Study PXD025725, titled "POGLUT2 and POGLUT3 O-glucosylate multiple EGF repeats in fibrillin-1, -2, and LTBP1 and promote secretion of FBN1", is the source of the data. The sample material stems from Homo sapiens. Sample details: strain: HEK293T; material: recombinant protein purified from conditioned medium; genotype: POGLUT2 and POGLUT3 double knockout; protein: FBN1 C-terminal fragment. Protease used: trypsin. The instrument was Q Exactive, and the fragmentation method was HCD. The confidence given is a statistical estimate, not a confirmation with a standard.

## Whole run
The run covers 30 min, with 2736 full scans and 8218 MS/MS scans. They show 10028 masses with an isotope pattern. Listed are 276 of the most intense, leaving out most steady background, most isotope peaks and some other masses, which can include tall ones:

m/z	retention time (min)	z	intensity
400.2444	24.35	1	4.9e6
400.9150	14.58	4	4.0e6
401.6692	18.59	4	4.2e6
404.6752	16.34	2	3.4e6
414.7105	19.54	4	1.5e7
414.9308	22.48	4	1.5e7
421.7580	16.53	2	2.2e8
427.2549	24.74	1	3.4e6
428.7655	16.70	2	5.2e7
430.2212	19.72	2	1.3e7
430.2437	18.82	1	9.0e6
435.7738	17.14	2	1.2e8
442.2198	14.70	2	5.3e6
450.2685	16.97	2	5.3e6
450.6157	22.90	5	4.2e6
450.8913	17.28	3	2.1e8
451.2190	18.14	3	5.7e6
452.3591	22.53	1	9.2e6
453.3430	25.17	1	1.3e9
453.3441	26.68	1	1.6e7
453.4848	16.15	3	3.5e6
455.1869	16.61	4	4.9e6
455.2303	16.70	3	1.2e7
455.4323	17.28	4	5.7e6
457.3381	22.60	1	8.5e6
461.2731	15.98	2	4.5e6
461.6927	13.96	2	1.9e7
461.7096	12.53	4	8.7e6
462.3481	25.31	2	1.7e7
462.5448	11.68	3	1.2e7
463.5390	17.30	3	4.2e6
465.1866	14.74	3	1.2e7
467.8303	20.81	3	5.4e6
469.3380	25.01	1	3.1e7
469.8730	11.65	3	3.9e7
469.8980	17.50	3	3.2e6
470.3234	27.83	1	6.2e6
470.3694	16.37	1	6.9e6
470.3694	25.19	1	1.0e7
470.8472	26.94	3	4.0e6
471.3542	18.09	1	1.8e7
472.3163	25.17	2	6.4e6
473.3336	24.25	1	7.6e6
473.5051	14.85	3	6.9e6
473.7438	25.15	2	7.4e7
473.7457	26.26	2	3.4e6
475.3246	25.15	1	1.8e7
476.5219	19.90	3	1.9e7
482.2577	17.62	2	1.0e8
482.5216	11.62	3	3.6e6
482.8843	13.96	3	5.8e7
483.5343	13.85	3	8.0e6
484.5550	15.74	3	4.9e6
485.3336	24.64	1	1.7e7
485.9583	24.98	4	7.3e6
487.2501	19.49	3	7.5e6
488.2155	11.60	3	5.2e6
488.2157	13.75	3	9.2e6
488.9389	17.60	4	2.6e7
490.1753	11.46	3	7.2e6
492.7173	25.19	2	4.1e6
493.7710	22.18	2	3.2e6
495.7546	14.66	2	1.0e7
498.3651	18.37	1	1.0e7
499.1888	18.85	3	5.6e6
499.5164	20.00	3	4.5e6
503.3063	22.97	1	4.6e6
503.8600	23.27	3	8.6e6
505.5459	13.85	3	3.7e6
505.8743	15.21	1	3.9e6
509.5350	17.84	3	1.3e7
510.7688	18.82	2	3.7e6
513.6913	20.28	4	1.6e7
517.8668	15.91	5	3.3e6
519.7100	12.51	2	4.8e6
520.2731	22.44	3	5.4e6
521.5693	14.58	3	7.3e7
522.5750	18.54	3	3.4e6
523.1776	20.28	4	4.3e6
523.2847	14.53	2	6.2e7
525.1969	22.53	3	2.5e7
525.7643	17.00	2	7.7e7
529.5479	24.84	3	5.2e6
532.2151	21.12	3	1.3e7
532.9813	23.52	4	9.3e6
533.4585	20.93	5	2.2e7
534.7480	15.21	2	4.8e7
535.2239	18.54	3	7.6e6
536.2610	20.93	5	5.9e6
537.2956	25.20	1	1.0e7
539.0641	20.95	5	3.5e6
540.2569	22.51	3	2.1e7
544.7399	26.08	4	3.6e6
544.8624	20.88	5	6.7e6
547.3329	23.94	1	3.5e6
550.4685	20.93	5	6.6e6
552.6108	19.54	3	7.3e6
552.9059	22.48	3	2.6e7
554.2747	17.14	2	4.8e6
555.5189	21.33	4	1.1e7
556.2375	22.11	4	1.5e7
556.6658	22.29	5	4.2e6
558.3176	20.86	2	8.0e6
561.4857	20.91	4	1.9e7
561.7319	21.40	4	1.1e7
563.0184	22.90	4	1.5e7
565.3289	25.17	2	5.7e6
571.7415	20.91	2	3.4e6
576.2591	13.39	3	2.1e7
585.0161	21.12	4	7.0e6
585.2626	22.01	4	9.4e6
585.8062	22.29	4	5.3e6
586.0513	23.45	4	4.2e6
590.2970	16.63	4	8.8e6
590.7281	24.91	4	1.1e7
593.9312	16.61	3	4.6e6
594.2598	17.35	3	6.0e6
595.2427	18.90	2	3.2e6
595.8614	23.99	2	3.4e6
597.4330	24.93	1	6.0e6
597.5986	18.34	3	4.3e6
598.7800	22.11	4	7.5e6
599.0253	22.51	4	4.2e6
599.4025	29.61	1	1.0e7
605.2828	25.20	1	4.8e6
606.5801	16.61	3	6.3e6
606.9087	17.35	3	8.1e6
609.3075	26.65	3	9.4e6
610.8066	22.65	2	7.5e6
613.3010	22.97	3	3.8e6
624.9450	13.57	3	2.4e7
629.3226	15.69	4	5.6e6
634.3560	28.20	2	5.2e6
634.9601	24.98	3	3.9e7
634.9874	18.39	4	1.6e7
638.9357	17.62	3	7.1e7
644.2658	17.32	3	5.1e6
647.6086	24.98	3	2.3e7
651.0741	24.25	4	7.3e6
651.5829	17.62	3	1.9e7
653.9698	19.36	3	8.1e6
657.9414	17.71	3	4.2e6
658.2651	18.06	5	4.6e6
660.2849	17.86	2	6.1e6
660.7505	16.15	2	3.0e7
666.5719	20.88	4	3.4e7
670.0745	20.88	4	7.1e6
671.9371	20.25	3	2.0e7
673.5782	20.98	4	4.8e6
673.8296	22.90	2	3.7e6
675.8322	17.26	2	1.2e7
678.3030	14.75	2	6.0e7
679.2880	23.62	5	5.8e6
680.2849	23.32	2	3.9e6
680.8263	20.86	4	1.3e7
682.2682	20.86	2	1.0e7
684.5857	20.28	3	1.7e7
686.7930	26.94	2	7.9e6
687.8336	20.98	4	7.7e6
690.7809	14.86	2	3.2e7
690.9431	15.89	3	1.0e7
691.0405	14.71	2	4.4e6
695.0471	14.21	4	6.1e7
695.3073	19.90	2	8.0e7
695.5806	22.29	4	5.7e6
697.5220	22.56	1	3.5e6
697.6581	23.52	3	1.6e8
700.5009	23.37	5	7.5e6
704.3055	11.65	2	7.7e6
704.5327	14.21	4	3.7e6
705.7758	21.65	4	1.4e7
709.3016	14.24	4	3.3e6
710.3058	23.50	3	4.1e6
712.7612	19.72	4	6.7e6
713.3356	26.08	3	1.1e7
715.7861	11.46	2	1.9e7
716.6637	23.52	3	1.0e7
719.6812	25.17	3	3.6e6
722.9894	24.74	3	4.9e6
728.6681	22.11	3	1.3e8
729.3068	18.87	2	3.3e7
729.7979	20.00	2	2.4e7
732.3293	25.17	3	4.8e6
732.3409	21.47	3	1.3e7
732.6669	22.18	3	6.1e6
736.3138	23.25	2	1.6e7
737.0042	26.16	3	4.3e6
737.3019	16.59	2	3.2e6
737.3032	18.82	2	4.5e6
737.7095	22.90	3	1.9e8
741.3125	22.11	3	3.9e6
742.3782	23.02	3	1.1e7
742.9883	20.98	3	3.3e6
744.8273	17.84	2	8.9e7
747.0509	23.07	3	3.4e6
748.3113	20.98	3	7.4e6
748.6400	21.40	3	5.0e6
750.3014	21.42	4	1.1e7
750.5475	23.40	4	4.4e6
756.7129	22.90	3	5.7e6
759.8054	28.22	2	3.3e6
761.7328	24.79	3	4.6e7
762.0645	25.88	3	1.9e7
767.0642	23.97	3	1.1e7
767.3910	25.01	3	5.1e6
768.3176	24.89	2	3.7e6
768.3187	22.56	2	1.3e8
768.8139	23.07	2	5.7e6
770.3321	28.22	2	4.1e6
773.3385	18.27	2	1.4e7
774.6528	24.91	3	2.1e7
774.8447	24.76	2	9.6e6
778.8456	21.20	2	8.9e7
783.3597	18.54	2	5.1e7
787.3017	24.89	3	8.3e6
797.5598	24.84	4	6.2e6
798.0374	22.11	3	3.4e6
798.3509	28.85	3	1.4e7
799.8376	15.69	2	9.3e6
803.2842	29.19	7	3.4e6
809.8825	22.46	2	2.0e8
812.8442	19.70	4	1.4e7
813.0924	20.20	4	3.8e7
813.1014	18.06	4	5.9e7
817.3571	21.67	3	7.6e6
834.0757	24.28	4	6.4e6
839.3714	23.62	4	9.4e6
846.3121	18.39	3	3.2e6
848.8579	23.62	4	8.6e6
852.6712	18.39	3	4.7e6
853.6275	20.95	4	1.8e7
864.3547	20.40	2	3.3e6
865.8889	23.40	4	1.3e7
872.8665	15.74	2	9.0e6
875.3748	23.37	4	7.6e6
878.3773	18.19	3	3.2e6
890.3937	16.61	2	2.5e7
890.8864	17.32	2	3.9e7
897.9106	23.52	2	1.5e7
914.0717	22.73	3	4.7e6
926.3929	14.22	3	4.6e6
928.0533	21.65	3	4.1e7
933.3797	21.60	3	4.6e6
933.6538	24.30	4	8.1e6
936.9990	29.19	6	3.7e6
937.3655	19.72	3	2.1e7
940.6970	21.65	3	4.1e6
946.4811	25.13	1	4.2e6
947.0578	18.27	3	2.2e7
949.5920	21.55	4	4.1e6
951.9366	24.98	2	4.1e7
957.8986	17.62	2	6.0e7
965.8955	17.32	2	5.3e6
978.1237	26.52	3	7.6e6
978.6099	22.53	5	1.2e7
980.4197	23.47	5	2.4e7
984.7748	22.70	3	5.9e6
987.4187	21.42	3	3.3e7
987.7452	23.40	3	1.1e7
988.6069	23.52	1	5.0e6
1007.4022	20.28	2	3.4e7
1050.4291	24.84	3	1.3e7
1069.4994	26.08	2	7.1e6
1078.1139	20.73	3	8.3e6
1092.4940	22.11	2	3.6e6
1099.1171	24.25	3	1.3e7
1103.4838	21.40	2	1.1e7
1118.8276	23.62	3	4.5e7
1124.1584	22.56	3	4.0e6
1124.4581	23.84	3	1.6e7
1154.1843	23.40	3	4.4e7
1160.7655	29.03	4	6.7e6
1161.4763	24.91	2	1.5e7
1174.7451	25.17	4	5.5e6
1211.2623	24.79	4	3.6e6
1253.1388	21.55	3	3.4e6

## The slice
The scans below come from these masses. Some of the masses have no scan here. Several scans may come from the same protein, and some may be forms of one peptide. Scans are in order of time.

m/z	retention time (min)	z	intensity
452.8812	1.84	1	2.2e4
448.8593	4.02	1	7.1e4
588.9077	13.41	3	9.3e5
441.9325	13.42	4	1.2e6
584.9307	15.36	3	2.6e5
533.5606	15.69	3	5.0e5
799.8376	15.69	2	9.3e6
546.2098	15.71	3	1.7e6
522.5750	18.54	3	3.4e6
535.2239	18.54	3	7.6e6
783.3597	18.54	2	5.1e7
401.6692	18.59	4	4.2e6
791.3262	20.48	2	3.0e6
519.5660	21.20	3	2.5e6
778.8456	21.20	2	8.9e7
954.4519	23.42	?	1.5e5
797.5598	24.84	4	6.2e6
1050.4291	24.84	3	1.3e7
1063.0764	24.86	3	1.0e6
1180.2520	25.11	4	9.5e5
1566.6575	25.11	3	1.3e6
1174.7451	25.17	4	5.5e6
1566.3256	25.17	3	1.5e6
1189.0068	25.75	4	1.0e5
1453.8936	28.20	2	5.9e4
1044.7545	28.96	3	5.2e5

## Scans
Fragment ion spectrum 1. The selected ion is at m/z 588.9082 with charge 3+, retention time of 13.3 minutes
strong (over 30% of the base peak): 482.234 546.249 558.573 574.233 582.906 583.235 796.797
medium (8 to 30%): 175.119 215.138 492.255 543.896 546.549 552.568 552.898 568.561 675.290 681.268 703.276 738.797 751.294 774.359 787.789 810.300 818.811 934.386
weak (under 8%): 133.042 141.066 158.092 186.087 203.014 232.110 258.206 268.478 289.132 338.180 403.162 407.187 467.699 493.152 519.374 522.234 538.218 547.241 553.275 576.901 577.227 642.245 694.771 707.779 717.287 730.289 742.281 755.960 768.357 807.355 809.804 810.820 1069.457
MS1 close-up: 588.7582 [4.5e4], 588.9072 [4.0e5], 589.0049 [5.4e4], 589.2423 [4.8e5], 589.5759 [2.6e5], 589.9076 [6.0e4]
Candidate peptides: {"KC[+57.0215]APGTC[+57.0215]QNLDGSYR with a calcium ion in place of two protons (+37.947 Da) (unlocalised)": "40%"}
Annotation:
  133.042 C(cam) immonium
  158.092 y(1)-NH3
  175.119 y(1)
  289.132 b(2)
  338.180 y(2)
  482.234 y(4)
  582.906 p-H2O^3+
  583.235 p-NH3^3+
  642.245 b(11)^2+
  703.276 y(12)^2+
  730.289 y(6)-H2O
  738.797 y(13)^2+
  809.804 y(14)-H2O^2+
  810.300 y(14)-NH3^2+
  818.811 y(14)^2+

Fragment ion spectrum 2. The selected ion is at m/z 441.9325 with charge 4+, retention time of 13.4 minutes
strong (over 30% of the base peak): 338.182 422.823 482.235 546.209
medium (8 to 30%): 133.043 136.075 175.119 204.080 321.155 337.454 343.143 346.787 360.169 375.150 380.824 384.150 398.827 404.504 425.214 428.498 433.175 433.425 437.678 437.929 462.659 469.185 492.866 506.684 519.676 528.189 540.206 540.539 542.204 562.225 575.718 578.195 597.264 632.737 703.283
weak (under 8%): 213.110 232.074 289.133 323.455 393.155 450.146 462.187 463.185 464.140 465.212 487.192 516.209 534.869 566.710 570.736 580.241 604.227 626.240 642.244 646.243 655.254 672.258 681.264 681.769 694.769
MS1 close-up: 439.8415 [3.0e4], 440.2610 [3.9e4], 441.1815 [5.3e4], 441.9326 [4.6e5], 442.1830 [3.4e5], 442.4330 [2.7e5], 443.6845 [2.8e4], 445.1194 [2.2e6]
Candidate peptides: no peptide assigned

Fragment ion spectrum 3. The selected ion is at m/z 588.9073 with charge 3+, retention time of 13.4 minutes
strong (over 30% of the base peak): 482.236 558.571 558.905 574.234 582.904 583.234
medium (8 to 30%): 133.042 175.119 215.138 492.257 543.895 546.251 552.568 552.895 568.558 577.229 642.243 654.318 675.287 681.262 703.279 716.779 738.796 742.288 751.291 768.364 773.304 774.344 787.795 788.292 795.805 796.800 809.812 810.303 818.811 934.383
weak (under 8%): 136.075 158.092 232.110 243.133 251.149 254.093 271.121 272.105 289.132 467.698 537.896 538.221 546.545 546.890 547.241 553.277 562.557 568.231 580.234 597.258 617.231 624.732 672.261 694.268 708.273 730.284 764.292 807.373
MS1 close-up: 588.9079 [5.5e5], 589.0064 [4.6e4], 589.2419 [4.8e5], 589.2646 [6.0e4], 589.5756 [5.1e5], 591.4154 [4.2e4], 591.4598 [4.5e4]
Candidate peptides: unknown

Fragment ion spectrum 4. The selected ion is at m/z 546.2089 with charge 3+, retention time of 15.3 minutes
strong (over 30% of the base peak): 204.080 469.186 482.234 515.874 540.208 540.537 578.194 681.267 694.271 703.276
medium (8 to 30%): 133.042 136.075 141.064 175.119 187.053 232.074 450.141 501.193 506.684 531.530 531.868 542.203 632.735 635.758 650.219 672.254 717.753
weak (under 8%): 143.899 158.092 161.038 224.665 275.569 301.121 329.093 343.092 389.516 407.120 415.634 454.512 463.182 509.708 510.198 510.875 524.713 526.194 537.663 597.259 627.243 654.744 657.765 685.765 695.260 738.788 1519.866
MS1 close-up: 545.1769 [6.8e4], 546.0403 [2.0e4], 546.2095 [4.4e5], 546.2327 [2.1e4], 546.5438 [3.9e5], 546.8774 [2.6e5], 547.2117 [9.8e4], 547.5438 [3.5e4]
Candidate peptides: {"C[+57.0215]APGTC[+57.0215]QNLDGSYR + a calcium ion in place of two protons (+37.947 Da) (site open)": "40%"}
Annotation:
  133.042 a(1)
  136.075 Y immonium
  158.092 y(1)-NH3
  175.119 y(1)
  204.080 a(2)
  232.074 b(2)
  469.186 b(5)-H2O
  482.234 y(4)
  540.208 p-H2O^3+
  540.537 p-NH3^3+
  654.744 y(11)^2+
  694.271 y(12)-H2O^2+
  703.276 y(12)^2+
  738.788 y(13)^2+

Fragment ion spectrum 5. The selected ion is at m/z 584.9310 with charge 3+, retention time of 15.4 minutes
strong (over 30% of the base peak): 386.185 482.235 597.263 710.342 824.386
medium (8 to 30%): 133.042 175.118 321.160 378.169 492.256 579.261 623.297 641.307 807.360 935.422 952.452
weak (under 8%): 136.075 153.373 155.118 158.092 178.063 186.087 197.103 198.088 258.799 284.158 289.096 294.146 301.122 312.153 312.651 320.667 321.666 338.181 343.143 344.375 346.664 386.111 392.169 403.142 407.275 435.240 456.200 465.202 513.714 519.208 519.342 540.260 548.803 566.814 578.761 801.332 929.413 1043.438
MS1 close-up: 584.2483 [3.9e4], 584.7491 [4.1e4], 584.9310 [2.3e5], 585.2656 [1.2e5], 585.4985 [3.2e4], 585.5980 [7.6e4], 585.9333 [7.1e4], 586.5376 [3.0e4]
Candidate peptides: {"[+26.0157]-KC[+57.0215]APGTC[+57.0215]QNLDGSYR": "90%"}
Annotation:
  133.042 C(cam) immonium
  136.075 Y immonium
  155.118 b(1)
  158.092 y(1)-NH3
  175.118 y(1)
  289.096 internal C[+57.0215]Q
  312.153 b(6)-H2O^2+
  321.160 b(6)^2+
  338.181 y(2)
  386.185 b(3)
  392.169 b(7)-H2O^2+
  456.200 b(8)-H2O^2+
  465.202 b(8)^2+
  482.235 y(4)
  513.714 b(9)-NH3^2+
  540.260 b(5)
  578.761 b(10)^2+
  579.261 p-NH3^3+
  597.263 y(5)
  623.297 b(6)-H2O
  641.307 b(6)
  710.342 y(6)
  801.332 b(7)
  807.360 y(7)-NH3
  824.386 y(7)
  935.422 y(8)-NH3
  952.452 y(8)
  1043.438 b(9)

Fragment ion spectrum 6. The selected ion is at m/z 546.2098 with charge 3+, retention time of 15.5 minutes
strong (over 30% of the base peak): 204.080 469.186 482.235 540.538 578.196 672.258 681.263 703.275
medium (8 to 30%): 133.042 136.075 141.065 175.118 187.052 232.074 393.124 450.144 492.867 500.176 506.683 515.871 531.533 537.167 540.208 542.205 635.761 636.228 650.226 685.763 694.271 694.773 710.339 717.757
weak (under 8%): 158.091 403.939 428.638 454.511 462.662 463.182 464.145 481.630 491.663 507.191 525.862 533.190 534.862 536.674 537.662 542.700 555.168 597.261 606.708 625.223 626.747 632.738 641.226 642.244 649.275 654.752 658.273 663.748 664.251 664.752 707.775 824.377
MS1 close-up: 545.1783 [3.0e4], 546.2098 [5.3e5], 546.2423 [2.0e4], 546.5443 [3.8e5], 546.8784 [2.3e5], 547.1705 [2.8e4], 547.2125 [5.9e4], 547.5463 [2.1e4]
Candidate peptides: unassigned

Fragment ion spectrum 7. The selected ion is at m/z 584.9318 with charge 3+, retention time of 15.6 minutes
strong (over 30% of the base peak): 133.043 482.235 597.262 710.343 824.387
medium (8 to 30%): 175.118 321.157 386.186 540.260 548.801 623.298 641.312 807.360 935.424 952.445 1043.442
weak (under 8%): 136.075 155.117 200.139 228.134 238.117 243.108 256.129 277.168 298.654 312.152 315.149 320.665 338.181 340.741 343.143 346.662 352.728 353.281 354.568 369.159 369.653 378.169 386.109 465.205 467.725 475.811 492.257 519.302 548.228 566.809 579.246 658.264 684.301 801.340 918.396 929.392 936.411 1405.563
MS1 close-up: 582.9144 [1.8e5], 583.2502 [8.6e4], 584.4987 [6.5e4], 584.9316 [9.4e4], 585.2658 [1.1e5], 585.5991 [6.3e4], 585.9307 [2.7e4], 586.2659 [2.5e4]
Same precursor as scan 5 and at about the same time. Shared peaks include that scan's b(9), y(1), y(2), y(4), y(5), y(6), y(7) and y(8).
Candidate peptides: {"[+26.0157]-KC[+57.0215]APGTC[+57.0215]QNLDGSYR": "90%"}
Annotation:
  133.043 C(cam) immonium
  136.075 Y immonium
  155.117 b(1)
  175.118 y(1)
  200.139 internal NL-CO
  228.134 internal NL
  238.117 internal PGT-H2O
  243.108 internal QN
  256.129 internal PGT
  312.152 b(6)-H2O^2+
  315.149 b(2)
  321.157 b(6)^2+
  338.181 y(2)
  369.159 b(3)-NH3
  386.186 b(3)
  465.205 b(8)^2+
  467.725 y(8)-H2O^2+
  482.235 y(4)
  540.260 b(5)
  548.228 y(9)-NH3^2+
  579.246 p-NH3^3+
  597.262 y(5)
  623.298 b(6)-H2O
  641.312 b(6)
  658.264 internal PGTC[+57.0215]QN
  684.301 y(12)^2+
  710.343 y(6)
  801.340 b(7)
  807.360 y(7)-NH3
  824.387 y(7)
  929.392 b(8)
  935.424 y(8)-NH3
  952.445 y(8)
  1043.442 b(9)

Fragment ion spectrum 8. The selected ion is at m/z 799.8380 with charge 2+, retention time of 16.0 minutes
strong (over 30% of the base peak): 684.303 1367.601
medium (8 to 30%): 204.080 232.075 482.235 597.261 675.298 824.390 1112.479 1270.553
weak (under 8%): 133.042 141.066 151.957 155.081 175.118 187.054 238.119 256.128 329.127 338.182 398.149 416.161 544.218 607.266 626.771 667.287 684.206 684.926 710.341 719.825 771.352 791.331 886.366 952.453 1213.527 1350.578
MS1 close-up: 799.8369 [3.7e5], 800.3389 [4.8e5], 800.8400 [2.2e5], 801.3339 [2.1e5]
Against scan 5, this peptide measures about 154.11 Da lighter. Recurring here: scan 5's y(1), y(2), y(4), y(5), y(6), y(7) and y(8). Moved by the same mass: scan 5's b(3) to 232.075 (b(2) here).
Candidate peptides: {"C[+57.0215]APGTC[+57.0215]QNLDGSYR": "99%"}
Annotation:
  133.042 a(1)
  155.081 internal PG
  175.118 y(1)
  204.080 a(2)
  232.075 b(2)
  238.119 internal PGT-H2O
  256.128 internal PGT
  329.127 b(3)
  338.182 y(2)
  416.161 internal PGTC[+57.0215]
  482.235 y(4)
  544.218 internal PGTC[+57.0215]Q
  597.261 y(5)
  607.266 y(10)^2+
  626.771 y(11)-H2O^2+
  675.298 y(12)-H2O^2+
  684.303 y(12)^2+
  710.341 y(6)
  719.825 y(13)^2+
  791.331 p-NH3^2+
  824.390 y(7)
  952.453 y(8)
  1112.479 y(9)
  1213.527 y(10)
  1270.553 y(11)
  1350.578 y(12)-NH3
  1367.601 y(12)

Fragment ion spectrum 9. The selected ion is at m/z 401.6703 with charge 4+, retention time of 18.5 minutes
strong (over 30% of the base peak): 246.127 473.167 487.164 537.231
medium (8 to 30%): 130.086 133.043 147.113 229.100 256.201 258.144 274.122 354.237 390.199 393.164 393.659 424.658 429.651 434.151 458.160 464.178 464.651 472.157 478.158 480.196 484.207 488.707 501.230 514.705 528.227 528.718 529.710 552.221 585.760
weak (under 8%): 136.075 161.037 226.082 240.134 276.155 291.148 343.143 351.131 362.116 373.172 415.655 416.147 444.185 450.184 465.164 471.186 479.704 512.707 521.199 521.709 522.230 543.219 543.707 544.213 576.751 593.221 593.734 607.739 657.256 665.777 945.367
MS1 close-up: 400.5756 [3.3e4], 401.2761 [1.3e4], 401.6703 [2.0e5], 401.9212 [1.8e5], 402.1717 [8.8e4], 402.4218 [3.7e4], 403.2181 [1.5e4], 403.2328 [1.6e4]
Candidate peptides: not identified

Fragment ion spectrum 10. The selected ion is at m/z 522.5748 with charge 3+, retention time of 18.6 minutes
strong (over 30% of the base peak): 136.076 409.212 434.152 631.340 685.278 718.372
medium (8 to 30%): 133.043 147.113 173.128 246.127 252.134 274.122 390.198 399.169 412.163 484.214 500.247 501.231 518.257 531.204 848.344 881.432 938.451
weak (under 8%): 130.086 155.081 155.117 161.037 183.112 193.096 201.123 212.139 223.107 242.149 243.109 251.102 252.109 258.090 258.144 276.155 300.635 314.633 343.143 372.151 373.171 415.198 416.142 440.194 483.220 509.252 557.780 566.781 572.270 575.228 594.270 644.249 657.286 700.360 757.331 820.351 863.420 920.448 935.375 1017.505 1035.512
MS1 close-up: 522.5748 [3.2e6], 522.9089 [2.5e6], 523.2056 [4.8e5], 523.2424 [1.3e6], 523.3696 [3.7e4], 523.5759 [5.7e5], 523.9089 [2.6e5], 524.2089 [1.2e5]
Candidate peptides: {"C[+57.0215]IC[+57.0215]PPGYSLQNEK": "99%"}
Annotation:
  130.086 y(1)-NH3
  133.043 a(1)
  136.076 Y immonium
  147.113 y(1)
  155.081 internal PG
  173.128 internal SL-CO
  183.112 internal SL-H2O
  201.123 internal SL
  223.107 internal YS-CO
  242.149 internal LQ
  243.109 internal QN
  246.127 a(2)
  251.102 internal YS
  252.134 internal PPG
  258.090 internal C[+57.0215]P
  258.144 y(2)-H2O
  274.122 b(2)
  276.155 y(2)
  372.151 internal QNE
  373.171 y(3)-NH3
  390.198 y(3)
  412.163 internal C[+57.0215]PPG
  415.198 internal PPGY
  416.142 b(3)-H2O
  434.152 b(3)
  500.247 y(4)-H2O
  501.231 y(4)-NH3
  509.252 y(9)-H2O^2+
  518.257 y(4)
  531.204 b(4)
  557.780 y(10)-H2O^2+
  566.781 y(10)^2+
  631.340 y(5)
  657.286 a(6)
  685.278 b(6)
  700.360 y(6)-H2O
  718.372 y(6)
  820.351 a(7)
  848.344 b(7)
  863.420 y(7)-H2O
  881.432 y(7)
  920.448 y(8)-H2O
  935.375 b(8)
  938.451 y(8)
  1017.505 y(9)-H2O
  1035.512 y(9)

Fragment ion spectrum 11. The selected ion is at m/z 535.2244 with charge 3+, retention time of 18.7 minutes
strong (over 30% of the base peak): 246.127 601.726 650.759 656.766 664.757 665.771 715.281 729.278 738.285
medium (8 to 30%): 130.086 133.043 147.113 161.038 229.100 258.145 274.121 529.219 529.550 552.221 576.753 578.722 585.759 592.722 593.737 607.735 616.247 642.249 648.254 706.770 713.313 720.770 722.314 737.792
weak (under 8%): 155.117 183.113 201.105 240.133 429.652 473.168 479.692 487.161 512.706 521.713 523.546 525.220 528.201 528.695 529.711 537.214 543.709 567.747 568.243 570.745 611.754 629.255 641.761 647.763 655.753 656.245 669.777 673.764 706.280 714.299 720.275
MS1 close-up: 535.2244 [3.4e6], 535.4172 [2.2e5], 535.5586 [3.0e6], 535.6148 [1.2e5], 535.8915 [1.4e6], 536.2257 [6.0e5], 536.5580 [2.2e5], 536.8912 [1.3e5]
Candidate peptides: no confident match

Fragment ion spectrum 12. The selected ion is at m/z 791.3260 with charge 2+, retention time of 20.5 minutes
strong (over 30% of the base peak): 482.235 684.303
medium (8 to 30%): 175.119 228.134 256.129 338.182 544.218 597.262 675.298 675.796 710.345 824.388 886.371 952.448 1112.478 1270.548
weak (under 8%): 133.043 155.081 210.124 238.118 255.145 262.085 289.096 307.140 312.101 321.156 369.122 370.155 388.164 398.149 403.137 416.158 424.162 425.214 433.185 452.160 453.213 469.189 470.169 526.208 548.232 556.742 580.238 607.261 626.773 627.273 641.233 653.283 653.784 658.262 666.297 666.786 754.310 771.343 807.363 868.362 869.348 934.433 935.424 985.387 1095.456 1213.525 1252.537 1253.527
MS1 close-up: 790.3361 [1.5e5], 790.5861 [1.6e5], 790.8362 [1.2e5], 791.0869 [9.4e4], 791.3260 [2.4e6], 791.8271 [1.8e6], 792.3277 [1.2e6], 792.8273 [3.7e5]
Compared with scan 8, the neutral mass is about 17.02 Da lighter. Shared peaks include scan 8's y(6), y(7), y(8), y(9), y(10), y(10)^2+, y(11) and y(12)^2+. Shifted by that mass: that scan's b(3) to 312.101.
Candidate peptides: {"C[+39.9949]APGTC[+57.0215]QNLDGSYR": "75%"}
Annotation:
  133.043 C(cam) immonium
  155.081 internal PG
  175.119 y(1)
  228.134 internal NL
  238.118 internal PGT-H2O
  256.129 internal PGT
  262.085 internal TC[+57.0215]
  289.096 internal C[+57.0215]Q
  312.101 b(3)
  321.156 y(2)-NH3
  338.182 y(2)
  369.122 b(4)
  403.137 internal C[+57.0215]QN
  416.158 internal PGTC[+57.0215]
  425.214 y(3)
  452.160 b(5)-H2O
  470.169 b(5)
  482.235 y(4)
  544.218 internal PGTC[+57.0215]Q
  548.232 y(9)-NH3^2+
  556.742 y(9)^2+
  580.238 y(5)-NH3
  597.262 y(5)
  607.261 y(10)^2+
  626.773 y(11)-H2O^2+
  627.273 y(11)-H2O^2+ isotope
  658.262 internal PGTC[+57.0215]QN
  675.298 y(12)-H2O^2+
  675.796 y(12)-NH3^2+
  684.303 y(12)^2+
  710.345 y(6)
  807.363 y(7)-NH3
  824.388 y(7)
  934.433 y(8)-H2O
  935.424 y(8)-NH3
  952.448 y(8)
  985.387 b(9)
  1095.456 y(9)-NH3
  1112.478 y(9)
  1213.525 y(10)
  1252.537 y(11)-H2O
  1253.527 y(11)-NH3
  1270.548 y(11)

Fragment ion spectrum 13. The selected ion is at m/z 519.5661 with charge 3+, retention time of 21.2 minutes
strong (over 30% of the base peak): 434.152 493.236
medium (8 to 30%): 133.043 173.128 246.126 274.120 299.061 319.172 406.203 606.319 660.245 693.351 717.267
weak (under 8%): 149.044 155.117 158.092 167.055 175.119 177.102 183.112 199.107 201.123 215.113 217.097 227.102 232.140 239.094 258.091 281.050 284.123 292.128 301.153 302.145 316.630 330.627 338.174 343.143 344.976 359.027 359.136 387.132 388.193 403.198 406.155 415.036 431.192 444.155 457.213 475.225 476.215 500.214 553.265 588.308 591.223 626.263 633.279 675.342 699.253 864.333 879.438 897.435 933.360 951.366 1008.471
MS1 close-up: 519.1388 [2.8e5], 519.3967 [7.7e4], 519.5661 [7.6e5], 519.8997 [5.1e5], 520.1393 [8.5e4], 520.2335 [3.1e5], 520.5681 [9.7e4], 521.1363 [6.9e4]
Candidate peptides: {"C[+57.0215]LC[+57.0215]PEGFSLSSSGR": "99%"}
Annotation:
  133.043 a(1)
  158.092 y(1)-NH3
  173.128 internal SL-CO
  175.119 y(1)
  183.112 internal SL-H2O
  199.107 internal PE-CO
  201.123 internal SL
  215.113 y(2)-NH3
  227.102 internal PE
  232.140 y(2)
  246.126 a(2)
  258.091 internal C[+57.0215]P
  274.120 b(2)
  284.123 internal PEG
  292.128 internal GFS
  302.145 y(3)-NH3
  319.172 y(3)
  338.174 y(7)-H2O^2+
  387.132 internal C[+57.0215]PE
  388.193 y(4)-H2O
  406.155 a(3)
  406.203 y(4)
  431.192 internal PEGF
  434.152 b(3)
  444.155 internal C[+57.0215]PEG
  475.225 y(5)-H2O
  493.236 y(5)
  500.214 internal LC[+57.0215]PE
  553.265 y(11)-H2O^2+
  588.308 y(6)-H2O
  606.319 y(6)
  633.279 y(12)-H2O^2+
  660.245 b(5)
  675.342 y(7)-H2O
  693.351 y(7)
  699.253 b(6)-H2O
  717.267 b(6)
  864.333 b(7)
  879.438 y(9)-H2O
  897.435 y(9)
  933.360 b(8)-H2O
  951.366 b(8)
  1008.471 y(10)-H2O

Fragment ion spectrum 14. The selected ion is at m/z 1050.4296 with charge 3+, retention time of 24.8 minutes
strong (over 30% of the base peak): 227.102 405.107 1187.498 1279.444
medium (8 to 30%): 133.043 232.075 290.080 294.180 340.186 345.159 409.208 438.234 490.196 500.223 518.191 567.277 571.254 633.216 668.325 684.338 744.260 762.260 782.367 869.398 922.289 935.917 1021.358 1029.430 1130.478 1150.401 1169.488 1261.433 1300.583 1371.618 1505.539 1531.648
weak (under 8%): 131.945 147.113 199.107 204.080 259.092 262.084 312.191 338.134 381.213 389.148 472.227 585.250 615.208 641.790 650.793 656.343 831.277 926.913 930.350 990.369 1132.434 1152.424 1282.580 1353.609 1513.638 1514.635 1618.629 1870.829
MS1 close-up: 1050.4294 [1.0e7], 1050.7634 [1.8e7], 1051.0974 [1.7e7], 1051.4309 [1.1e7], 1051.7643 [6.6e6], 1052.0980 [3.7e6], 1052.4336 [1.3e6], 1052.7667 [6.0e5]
Candidate peptides: {"C[+57.0215]EDIDEC[+57.0215]VEEPEIC[+57.0215]ALGTC[+57.0215]SNTEGSFK": "99%"}
Annotation:
  133.043 a(1)
  147.113 y(1)
  199.107 internal EP-CO
  204.080 internal C[+57.0215]A-CO
  227.102 internal EP
  232.075 internal C[+57.0215]A
  259.092 internal EE
  262.084 a(2)
  290.080 b(2)
  294.180 y(2)
  340.186 internal PEI
  345.159 internal IC[+57.0215]A
  381.213 y(3)
  389.148 internal EC[+57.0215]V
  405.107 b(3)
  438.234 y(4)
  490.196 a(4)
  518.191 b(4)
  567.277 y(5)
  571.254 internal PEIC[+57.0215]A
  585.250 y(11)-H2O^2+
  615.208 b(5)-H2O
  633.216 b(5)
  641.790 y(12)-H2O^2+
  650.793 y(12)^2+
  668.325 y(6)
  684.338 internal PEIC[+57.0215]AL
  762.260 b(6)
  782.367 y(7)
  869.398 y(8)
  922.289 b(7)
  926.913 y(17)-H2O^2+
  935.917 y(17)^2+
  1021.358 b(8)
  1029.430 y(9)
  1130.478 y(10)
  1150.401 b(9)
  1169.488 y(11)-H2O
  1187.498 y(11)
  1261.433 b(10)-H2O
  1279.444 b(10)
  1282.580 y(12)-H2O
  1300.583 y(12)
  1353.609 y(13)-H2O
  1371.618 y(13)
  1505.539 b(12)
  1513.638 y(14)-H2O
  1514.635 y(14)-NH3
  1531.648 y(14)
  1618.629 b(13)
  1870.829 y(17)

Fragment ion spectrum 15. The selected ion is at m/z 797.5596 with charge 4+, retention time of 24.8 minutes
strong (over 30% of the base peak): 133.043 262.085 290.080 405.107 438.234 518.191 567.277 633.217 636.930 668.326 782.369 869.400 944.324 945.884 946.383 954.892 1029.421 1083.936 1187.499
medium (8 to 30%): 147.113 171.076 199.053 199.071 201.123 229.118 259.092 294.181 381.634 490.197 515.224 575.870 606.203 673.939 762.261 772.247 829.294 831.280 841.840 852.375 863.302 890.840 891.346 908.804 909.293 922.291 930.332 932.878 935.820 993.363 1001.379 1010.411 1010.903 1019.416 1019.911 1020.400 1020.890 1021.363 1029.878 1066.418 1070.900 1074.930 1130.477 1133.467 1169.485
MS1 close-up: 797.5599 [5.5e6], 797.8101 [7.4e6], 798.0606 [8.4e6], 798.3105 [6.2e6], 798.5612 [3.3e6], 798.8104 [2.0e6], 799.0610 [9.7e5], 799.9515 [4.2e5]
Compared with scan 14, this peptide measures about 37.94 Da heavier. Shared peaks include that scan's y(4), y(5), y(6), y(7), y(8), y(9), y(10) and y(11). Shifted by that mass, divided by the ion's charge: that scan's y(17)^2+ to 954.892.
Candidate peptides: {"C[+57.0215]EDIDEC[+57.0215]VEEPEIC[+57.0215]ALGTC[+57.0215]SNTEGSFK + a calcium ion in place of two protons (+37.947 Da) (site open)": "90%"}
Annotation:
  133.043 a(1)
  147.113 y(1)
  201.123 internal DI-CO
  229.118 internal DI
  259.092 internal EE
  262.085 a(2)
  290.080 b(2)
  294.181 y(2)
  405.107 b(3)
  438.234 y(4)
  490.197 a(4)
  515.224 y(9)^2+
  518.191 b(4)
  567.277 y(5)
  633.217 b(5)
  668.326 y(6)
  762.261 b(6)
  782.369 y(7)
  852.375 y(8)-NH3
  869.400 y(8)
  922.291 b(7)
  945.884 y(17)-H2O^2+
  946.383 y(17)-NH3^2+
  954.892 y(17)^2+
  993.363 a(8)
  1010.411 y(18)-H2O^2+
  1010.903 y(18)-NH3^2+
  1019.416 y(18)^2+
  1019.911 y(18)^2+ isotope
  1021.363 b(8)
  1029.421 y(9)
  1074.930 y(19)-H2O^2+
  1083.936 y(19)^2+
  1130.477 y(10)
  1133.467 y(20)^2+
  1169.485 y(11)-H2O
  1187.499 y(11)

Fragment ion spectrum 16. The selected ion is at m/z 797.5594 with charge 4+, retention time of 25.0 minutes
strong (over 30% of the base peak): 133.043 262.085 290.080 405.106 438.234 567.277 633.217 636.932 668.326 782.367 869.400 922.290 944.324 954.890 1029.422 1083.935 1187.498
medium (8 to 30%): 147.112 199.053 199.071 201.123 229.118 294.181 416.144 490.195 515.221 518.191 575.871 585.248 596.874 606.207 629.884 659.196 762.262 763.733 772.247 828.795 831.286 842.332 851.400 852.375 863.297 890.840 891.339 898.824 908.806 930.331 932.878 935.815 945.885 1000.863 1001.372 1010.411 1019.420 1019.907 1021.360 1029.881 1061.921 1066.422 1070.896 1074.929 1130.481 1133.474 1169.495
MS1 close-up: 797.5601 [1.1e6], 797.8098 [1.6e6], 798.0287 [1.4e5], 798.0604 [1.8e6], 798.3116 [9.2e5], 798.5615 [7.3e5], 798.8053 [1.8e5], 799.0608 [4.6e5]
Candidate peptides: unassigned

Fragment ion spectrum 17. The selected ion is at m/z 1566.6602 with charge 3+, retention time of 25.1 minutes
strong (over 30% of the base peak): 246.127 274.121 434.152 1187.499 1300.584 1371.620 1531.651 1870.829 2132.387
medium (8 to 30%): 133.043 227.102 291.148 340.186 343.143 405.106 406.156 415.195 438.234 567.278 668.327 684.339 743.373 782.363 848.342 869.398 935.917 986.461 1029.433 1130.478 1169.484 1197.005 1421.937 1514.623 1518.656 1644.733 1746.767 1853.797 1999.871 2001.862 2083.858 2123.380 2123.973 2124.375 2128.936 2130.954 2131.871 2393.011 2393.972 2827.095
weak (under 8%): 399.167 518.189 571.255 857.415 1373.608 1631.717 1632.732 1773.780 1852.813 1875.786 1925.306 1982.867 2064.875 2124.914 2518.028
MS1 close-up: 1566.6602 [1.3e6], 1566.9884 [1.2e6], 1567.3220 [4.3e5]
Candidate peptides: {"C[+57.0215]IC[+57.0215]PPGYSLQN[+0.9840]EKC[+57.0215]EDIDEC[+57.0215]VEEPEIC[+57.0215]ALGTC[+57.0215]SNTEGSFK picked at isotope +1": "65%", "C[+57.0215]IC[+57.0215]PPGYSLQ[+0.9840]NEKC[+57.0215]EDIDEC[+57.0215]VEEPEIC[+57.0215]ALGTC[+57.0215]SNTEGSFK picked at isotope +1": "15%", "C[+57.0215]IC[+57.0215]PPGYSLQNEKC[+57.0215]EDIDEC[+57.0215]VEEPEIC[+57.0215]ALGTC[+57.0215]SNTEGSFK picked at isotope +2": "5%"}
Annotation for the first candidate:
  133.043 a(1)
  227.102 internal EP
  246.127 a(2)
  274.121 b(2)
  340.186 internal PEI
  405.106 internal C[+57.0215]ED
  406.156 a(3)
  415.195 internal PPGY
  434.152 b(3)
  438.234 y(4)
  518.189 internal C[+57.0215]EDI
  567.278 y(5)
  571.255 internal PEIC[+57.0215]A
  668.327 y(6)
  684.339 internal PEIC[+57.0215]AL
  782.363 y(7)
  848.342 b(7)
  869.398 y(8)
  935.917 y(17)^2+
  1029.433 y(9)
  1130.478 y(10)
  1169.484 y(11)-H2O
  1187.499 y(11)
  1300.584 y(12)
  1371.620 y(13)
  1421.937 y(37)^3+
  1514.623 y(14)-NH3
  1531.651 y(14)
  1644.733 y(15)
  1773.780 y(16)
  1852.813 y(17)-H2O
  1853.797 y(17)-NH3
  1870.829 y(17)
  1925.306 y(33)^2+
  1999.871 y(18)
  2083.858 y(36)^2+
  2123.380 y(37)-H2O^2+
  2132.387 y(37)^2+
  2827.095 b(23)

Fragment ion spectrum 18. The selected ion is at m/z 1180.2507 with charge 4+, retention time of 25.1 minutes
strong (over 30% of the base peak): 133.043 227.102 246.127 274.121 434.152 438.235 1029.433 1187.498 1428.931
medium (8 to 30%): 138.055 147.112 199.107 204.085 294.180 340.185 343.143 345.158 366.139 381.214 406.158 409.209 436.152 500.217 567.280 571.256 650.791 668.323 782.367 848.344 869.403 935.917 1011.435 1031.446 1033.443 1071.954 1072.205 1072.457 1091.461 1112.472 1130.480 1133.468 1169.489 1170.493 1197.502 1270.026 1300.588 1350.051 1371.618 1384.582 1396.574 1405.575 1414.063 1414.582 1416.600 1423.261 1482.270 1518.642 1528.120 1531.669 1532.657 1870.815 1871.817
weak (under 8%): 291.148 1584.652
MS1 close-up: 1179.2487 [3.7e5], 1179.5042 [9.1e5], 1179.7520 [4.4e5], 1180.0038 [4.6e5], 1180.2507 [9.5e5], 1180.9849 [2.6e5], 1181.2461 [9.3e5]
Against scan 14, this peptide measures about 1568.71 Da heavier. Recurring here: that scan's y(10), y(11), y(12), y(12)^2+, y(13), y(14), y(17) and y(17)^2+.
Candidate peptides: {"C[+57.0215]IC[+57.0215]PPGYSLQNEKC[+57.0215]EDIDEC[+57.0215]VEEPEIC[+57.0215]ALGTC[+57.0215]SNTEGSFK with a sodium ion in place of a proton (+21.982 Da); the site is not settled": "90%"}
Annotation:
  133.043 a(1)
  147.112 y(1)
  199.107 internal PE-CO
  227.102 internal PE
  246.127 a(2)
  274.121 b(2)
  294.180 y(2)
  340.185 internal PEI
  345.158 internal IC[+57.0215]A
  381.214 y(3)
  406.158 a(3)
  434.152 b(3)
  438.235 y(4)
  500.217 internal PEIC[+57.0215]
  567.280 y(5)
  571.256 internal PEIC[+57.0215]A
  650.791 y(12)^2+
  668.323 y(6)
  782.367 y(7)
  848.344 b(7)
  869.403 y(8)
  935.917 y(17)^2+
  1011.435 y(18)^2+
  1029.433 y(9)
  1071.954 y(37)^4+
  1072.205 y(37)^4+ isotope
  1072.457 y(37)^4+ 2nd isotope
  1112.472 y(10)-H2O
  1130.480 y(10)
  1169.489 y(11)-H2O
  1170.493 y(11)-NH3
  1187.498 y(11)
  1270.026 y(22)^2+
  1300.588 y(12)
  1371.618 y(13)
  1396.574 y(36)^3+
  1428.931 y(37)^3+
  1482.270 y(38)^3+
  1531.669 y(14)
  1870.815 y(17)
  1871.817 y(17) isotope

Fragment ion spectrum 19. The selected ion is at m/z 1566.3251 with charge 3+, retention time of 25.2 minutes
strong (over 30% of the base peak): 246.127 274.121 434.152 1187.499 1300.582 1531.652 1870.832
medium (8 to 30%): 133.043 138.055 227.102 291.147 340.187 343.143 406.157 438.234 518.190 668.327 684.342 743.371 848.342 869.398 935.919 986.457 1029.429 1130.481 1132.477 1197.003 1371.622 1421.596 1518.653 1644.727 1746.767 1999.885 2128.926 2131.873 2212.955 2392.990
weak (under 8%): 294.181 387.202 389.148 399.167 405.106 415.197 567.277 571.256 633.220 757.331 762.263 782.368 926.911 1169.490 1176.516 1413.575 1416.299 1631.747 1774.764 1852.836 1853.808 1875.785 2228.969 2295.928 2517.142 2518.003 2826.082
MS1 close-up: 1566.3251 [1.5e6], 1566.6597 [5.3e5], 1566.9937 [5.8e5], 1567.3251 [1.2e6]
Candidate peptides: {"C[+57.0215]IC[+57.0215]PPGYSLQNEKC[+57.0215]EDIDEC[+57.0215]VEEPEIC[+57.0215]ALGTC[+57.0215]SNTEGSFK picked at isotope +1": "98%"}
Annotation:
  133.043 a(1)
  227.102 internal EP
  246.127 a(2)
  274.121 b(2)
  294.181 y(2)
  340.187 internal PEI
  389.148 internal EC[+57.0215]V
  405.106 internal C[+57.0215]ED
  406.157 a(3)
  415.197 internal PPGY
  434.152 b(3)
  438.234 y(4)
  518.190 internal C[+57.0215]EDI
  567.277 y(5)
  571.256 internal PEIC[+57.0215]A
  668.327 y(6)
  684.342 internal PEIC[+57.0215]AL
  757.331 y(14)-H2O^2+
  782.368 y(7)
  848.342 b(7)
  869.398 y(8)
  926.911 y(17)-H2O^2+
  935.919 y(17)^2+
  1029.429 y(9)
  1130.481 y(10)
  1169.490 y(11)-H2O
  1176.516 b(10)
  1187.499 y(11)
  1300.582 y(12)
  1371.622 y(13)
  1413.575 b(23)^2+
  1421.596 y(25)-H2O^2+
  1531.652 y(14)
  1644.727 y(15)
  1853.808 y(17)-NH3
  1870.832 y(17)
  1999.885 y(18)
  2128.926 y(19)

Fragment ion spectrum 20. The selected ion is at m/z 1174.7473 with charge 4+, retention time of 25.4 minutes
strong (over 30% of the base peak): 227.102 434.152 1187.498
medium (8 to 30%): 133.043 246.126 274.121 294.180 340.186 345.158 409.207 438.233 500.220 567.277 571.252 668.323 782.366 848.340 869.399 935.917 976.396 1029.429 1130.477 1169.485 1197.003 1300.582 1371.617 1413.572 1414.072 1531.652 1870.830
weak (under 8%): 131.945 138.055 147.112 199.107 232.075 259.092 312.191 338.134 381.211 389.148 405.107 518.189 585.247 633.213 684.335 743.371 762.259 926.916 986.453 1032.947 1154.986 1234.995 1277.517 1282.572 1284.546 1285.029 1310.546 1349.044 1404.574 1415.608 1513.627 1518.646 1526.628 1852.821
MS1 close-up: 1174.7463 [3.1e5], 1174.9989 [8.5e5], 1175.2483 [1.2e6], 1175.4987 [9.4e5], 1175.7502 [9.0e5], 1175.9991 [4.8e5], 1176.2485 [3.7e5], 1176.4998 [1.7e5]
Relative to scan 18, the neutral mass is about 22.01 Da lighter. Recurring here: that scan's y(9), y(10), y(11), y(12), y(13), y(14), y(17) and y(17)^2+.
Candidate peptides: {"C[+57.0215]IC[+57.0215]PPGYSLQNEKC[+57.0215]EDIDEC[+57.0215]VEEPEIC[+57.0215]ALGTC[+57.0215]SNTEGSFK": "99%"}
Annotation:
  133.043 a(1)
  147.112 y(1)
  199.107 internal EP-CO
  227.102 internal EP
  232.075 internal C[+57.0215]A
  246.126 a(2)
  259.092 internal EE
  274.121 b(2)
  294.180 y(2)
  340.186 internal PEI
  345.158 internal IC[+57.0215]A
  381.211 y(3)
  389.148 internal EC[+57.0215]V
  405.107 internal C[+57.0215]ED
  434.152 b(3)
  438.233 y(4)
  500.220 internal PEIC[+57.0215]
  518.189 internal C[+57.0215]EDI
  567.277 y(5)
  571.252 internal PEIC[+57.0215]A
  585.247 y(11)-H2O^2+
  668.323 y(6)
  684.335 internal PEIC[+57.0215]AL
  782.366 y(7)
  848.340 b(7)
  869.399 y(8)
  926.916 y(17)-H2O^2+
  935.917 y(17)^2+
  976.396 b(16)^2+
  1029.429 y(9)
  1032.947 b(17)^2+
  1130.477 y(10)
  1154.986 b(19)^2+
  1169.485 y(11)-H2O
  1187.498 y(11)
  1234.995 b(20)^2+
  1282.572 y(12)-H2O
  1300.582 y(12)
  1349.044 b(22)^2+
  1371.617 y(13)
  1404.574 b(23)-H2O^2+
  1413.572 b(23)^2+
  1414.072 b(23)^2+ isotope
  1513.627 y(14)-H2O
  1526.628 b(25)^2+
  1531.652 y(14)
  1852.821 y(17)-H2O
  1870.830 y(17)

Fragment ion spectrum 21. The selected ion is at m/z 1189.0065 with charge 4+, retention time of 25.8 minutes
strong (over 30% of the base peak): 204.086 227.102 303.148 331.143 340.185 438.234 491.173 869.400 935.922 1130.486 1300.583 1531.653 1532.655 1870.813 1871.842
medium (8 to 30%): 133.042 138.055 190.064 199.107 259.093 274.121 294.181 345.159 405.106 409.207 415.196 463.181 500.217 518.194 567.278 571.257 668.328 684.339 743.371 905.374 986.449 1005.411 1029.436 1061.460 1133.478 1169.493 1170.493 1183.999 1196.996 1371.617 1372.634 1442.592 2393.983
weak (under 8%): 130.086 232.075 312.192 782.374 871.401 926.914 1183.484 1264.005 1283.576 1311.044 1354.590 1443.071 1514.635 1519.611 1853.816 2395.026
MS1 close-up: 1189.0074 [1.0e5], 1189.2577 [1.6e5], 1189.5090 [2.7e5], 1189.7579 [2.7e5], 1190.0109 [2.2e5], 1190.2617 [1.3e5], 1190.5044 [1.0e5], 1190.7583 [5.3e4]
Candidate peptides: {"[+57.0215]-C[+57.0215]IC[+57.0215]PPGYSLQNEKC[+57.0215]EDIDEC[+57.0215]VEEPEIC[+57.0215]ALGTC[+57.0215]SNTEGSFK": "40%"}
Annotation:
  130.086 y(1)-NH3
  133.042 C(cam) immonium
  190.064 a(1)
  199.107 internal EP-CO
  227.102 internal EP
  232.075 internal C[+57.0215]A
  259.093 internal EE
  274.121 internal IC[+57.0215]
  294.181 y(2)
  303.148 a(2)
  331.143 b(2)
  340.185 internal PEI
  345.159 internal IC[+57.0215]A
  405.106 internal C[+57.0215]ED
  415.196 internal PPGY
  438.234 y(4)
  463.181 a(3)
  491.173 b(3)
  500.217 internal PEIC[+57.0215]
  518.194 internal C[+57.0215]EDI
  567.278 y(5)
  571.257 internal PEIC[+57.0215]A
  668.328 y(6)
  684.339 internal PEIC[+57.0215]AL
  782.374 y(7)
  869.400 y(8)
  905.374 b(7)
  926.914 y(17)-H2O^2+
  935.922 y(17)^2+
  1029.436 y(9)
  1061.460 b(17)^2+
  1130.486 y(10)
  1169.493 y(11)-H2O
  1170.493 y(11)-NH3
  1183.484 b(19)^2+
  1283.576 y(12)-NH3
  1300.583 y(12)
  1354.590 y(13)-NH3
  1371.617 y(13)
  1514.635 y(14)-NH3
  1531.653 y(14)
  1532.655 y(14) isotope
  1853.816 y(17)-NH3
  1870.813 y(17)

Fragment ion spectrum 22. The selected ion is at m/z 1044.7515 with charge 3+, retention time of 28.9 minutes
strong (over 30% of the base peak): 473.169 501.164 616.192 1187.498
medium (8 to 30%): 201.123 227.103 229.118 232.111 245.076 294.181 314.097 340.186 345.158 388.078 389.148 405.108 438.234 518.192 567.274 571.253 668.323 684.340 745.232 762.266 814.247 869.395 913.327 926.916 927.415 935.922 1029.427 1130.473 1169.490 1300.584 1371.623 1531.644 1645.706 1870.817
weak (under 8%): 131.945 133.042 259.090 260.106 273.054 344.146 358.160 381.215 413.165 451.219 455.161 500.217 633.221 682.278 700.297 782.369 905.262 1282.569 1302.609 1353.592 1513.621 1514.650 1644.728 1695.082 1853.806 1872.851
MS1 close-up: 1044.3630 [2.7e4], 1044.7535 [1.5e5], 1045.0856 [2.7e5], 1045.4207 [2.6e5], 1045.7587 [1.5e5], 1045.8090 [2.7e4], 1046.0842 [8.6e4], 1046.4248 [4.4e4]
Relative to scan 14, this peptide measures about 17.03 Da lighter. The peaks in common include scan 14's y(9), y(10), y(11), y(12), y(13), y(14), y(17) and y(17)^2+. Moved by the same mass: that scan's b(2) to 273.054, b(3) to 388.078, b(4) to 501.164, b(5) to 616.192, b(6) to 745.232.
Candidate peptides: {"C[+39.9949]EDIDEC[+57.0215]VEEPEIC[+57.0215]ALGTC[+57.0215]SNTEGSFK": "75%"}
Annotation:
  133.042 C(cam) immonium
  201.123 internal DI-CO
  227.103 internal EP
  229.118 internal DI
  232.111 internal C[+57.0215]V-CO
  245.076 internal ED
  259.090 internal EE
  260.106 internal C[+57.0215]V
  273.054 b(2)
  294.181 y(2)
  340.186 internal PEI
  344.146 internal DID
  345.158 internal IC[+57.0215]A
  358.160 internal EDI
  381.215 y(3)
  388.078 b(3)
  389.148 internal EC[+57.0215]V
  405.108 internal DEC[+57.0215]
  438.234 y(4)
  473.169 a(4)
  500.217 internal PEIC[+57.0215]
  501.164 b(4)
  518.192 internal IDEC[+57.0215]
  567.274 y(5)
  571.253 internal PEIC[+57.0215]A
  616.192 b(5)
  668.323 y(6)
  684.340 internal PEIC[+57.0215]AL
  745.232 b(6)
  782.369 y(7)
  869.395 y(8)
  905.262 b(7)
  926.916 y(17)-H2O^2+
  927.415 y(17)-NH3^2+
  935.922 y(17)^2+
  1029.427 y(9)
  1130.473 y(10)
  1169.490 y(11)-H2O
  1187.498 y(11)
  1282.569 y(12)-H2O
  1300.584 y(12)
  1353.592 y(13)-H2O
  1371.623 y(13)
  1513.621 y(14)-H2O
  1531.644 y(14)
  1644.728 y(15)
  1853.806 y(17)-NH3
  1870.817 y(17)

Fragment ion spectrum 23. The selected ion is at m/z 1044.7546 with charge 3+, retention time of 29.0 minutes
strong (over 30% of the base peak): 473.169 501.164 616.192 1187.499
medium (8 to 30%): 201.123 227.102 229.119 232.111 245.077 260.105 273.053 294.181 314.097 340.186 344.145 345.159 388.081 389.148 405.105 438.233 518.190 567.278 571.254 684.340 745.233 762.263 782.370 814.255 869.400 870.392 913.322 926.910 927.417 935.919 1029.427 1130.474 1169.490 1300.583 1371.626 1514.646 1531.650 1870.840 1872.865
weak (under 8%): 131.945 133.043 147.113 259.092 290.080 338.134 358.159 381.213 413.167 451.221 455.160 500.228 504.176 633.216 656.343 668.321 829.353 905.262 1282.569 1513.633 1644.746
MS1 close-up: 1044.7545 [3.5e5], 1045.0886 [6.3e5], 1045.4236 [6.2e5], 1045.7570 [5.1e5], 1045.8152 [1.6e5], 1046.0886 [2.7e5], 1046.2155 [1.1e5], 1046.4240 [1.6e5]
Against scan 14, this peptide measures about 17.02 Da lighter. Recurring here: scan 14's y(9), y(10), y(11), y(12), y(13), y(14), y(17) and y(17)^2+. Shifted by that mass: that scan's b(2) to 273.053, b(3) to 388.081, b(4) to 501.164, b(5) to 616.192, b(6) to 745.233.
Candidate peptides: {"C[+39.9949]EDIDEC[+57.0215]VEEPEIC[+57.0215]ALGTC[+57.0215]SNTEGSFK": "75%"}
Annotation:
  133.043 C(cam) immonium
  147.113 y(1)
  201.123 internal DI-CO
  227.102 internal EP
  229.119 internal DI
  232.111 internal C[+57.0215]V-CO
  245.077 internal ED
  259.092 internal EE
  260.105 internal C[+57.0215]V
  273.053 b(2)
  290.080 internal EC[+57.0215]
  294.181 y(2)
  340.186 internal PEI
  344.145 internal DID
  345.159 internal IC[+57.0215]A
  358.159 internal EDI
  381.213 y(3)
  388.081 b(3)
  389.148 internal EC[+57.0215]V
  405.105 internal DEC[+57.0215]
  438.233 y(4)
  473.169 a(4)
  501.164 b(4)
  504.176 internal DEC[+57.0215]V
  518.190 internal IDEC[+57.0215]
  567.278 y(5)
  571.254 internal PEIC[+57.0215]A
  616.192 b(5)
  668.321 y(6)
  684.340 internal PEIC[+57.0215]AL
  745.233 b(6)
  782.370 y(7)
  869.400 y(8)
  905.262 b(7)
  926.910 y(17)-H2O^2+
  927.417 y(17)-H2O^2+ isotope
  935.919 y(17)^2+
  1029.427 y(9)
  1130.474 y(10)
  1169.490 y(11)-H2O
  1187.499 y(11)
  1282.569 y(12)-H2O
  1300.583 y(12)
  1371.626 y(13)
  1513.633 y(14)-H2O
  1514.646 y(14)-H2O isotope
  1531.650 y(14)
  1644.746 y(15)
  1870.840 y(17)

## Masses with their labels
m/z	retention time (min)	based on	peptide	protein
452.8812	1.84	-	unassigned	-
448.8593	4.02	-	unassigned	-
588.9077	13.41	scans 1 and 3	KC[+57.0215]APGTC[+57.0215]QNLDGSYR with a calcium ion in place of two protons (+37.947 Da); the site is not settled (only a guess)	FBN1, if the peptide is right
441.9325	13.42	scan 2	unassigned	-
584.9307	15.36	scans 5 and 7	[+26.0157]-KC[+57.0215]APGTC[+57.0215]QNLDGSYR	FBN1
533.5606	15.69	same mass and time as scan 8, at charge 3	C[+57.0215]APGTC[+57.0215]QNLDGSYR	FBN1
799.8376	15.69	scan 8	C[+57.0215]APGTC[+57.0215]QNLDGSYR	FBN1
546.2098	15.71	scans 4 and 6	C[+57.0215]APGTC[+57.0215]QNLDGSYR and a calcium ion in place of two protons (+37.947 Da), position not fixed by the fragments (only a guess)	FBN1, if the peptide is right
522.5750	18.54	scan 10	C[+57.0215]IC[+57.0215]PPGYSLQNEK	FBN1
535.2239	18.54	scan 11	unassigned	-
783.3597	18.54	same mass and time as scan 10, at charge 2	C[+57.0215]IC[+57.0215]PPGYSLQNEK	FBN1
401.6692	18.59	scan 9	unassigned	-
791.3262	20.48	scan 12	C[+39.9949]APGTC[+57.0215]QNLDGSYR (uncertain)	FBN1, if the peptide is right
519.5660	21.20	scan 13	C[+57.0215]LC[+57.0215]PEGFSLSSSGR	FBN1
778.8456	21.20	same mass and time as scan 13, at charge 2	C[+57.0215]LC[+57.0215]PEGFSLSSSGR	FBN1
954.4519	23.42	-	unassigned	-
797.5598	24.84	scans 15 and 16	C[+57.0215]EDIDEC[+57.0215]VEEPEIC[+57.0215]ALGTC[+57.0215]SNTEGSFK with a calcium ion in place of two protons (+37.947 Da) (unlocalised)	FBN1
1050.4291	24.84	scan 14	C[+57.0215]EDIDEC[+57.0215]VEEPEIC[+57.0215]ALGTC[+57.0215]SNTEGSFK	FBN1
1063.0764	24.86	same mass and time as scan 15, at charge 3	C[+57.0215]EDIDEC[+57.0215]VEEPEIC[+57.0215]ALGTC[+57.0215]SNTEGSFK plus a calcium ion in place of two protons (+37.947 Da), site not determined	FBN1
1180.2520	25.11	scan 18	C[+57.0215]IC[+57.0215]PPGYSLQNEKC[+57.0215]EDIDEC[+57.0215]VEEPEIC[+57.0215]ALGTC[+57.0215]SNTEGSFK plus a sodium ion in place of a proton (+21.982 Da), site not determined	FBN1
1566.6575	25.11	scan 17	C[+57.0215]IC[+57.0215]PPGYSLQN[+0.9840]EKC[+57.0215]EDIDEC[+57.0215]VEEPEIC[+57.0215]ALGTC[+57.0215]SNTEGSFK picked at isotope +1 (uncertain)	FBN1
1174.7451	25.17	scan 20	C[+57.0215]IC[+57.0215]PPGYSLQNEKC[+57.0215]EDIDEC[+57.0215]VEEPEIC[+57.0215]ALGTC[+57.0215]SNTEGSFK	FBN1
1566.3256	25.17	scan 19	C[+57.0215]IC[+57.0215]PPGYSLQNEKC[+57.0215]EDIDEC[+57.0215]VEEPEIC[+57.0215]ALGTC[+57.0215]SNTEGSFK picked at isotope +1	FBN1
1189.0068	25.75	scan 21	[+57.0215]-C[+57.0215]IC[+57.0215]PPGYSLQNEKC[+57.0215]EDIDEC[+57.0215]VEEPEIC[+57.0215]ALGTC[+57.0215]SNTEGSFK (only a guess)	FBN1, if the peptide is right
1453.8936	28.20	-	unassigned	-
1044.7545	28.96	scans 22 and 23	C[+39.9949]EDIDEC[+57.0215]VEEPEIC[+57.0215]ALGTC[+57.0215]SNTEGSFK (uncertain)	FBN1, if the peptide is right

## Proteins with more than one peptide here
- Scans 5, 7, 8, 10, 13, 14, 15, 17, 18, 19 and 20: 6 peptides of Fibrillin-1 (FBN1, P35555). These scans cover residues 1983-2051 of its 2871 residues. Scans 1, 4, 12, 21, 22 and 23 may belong here too.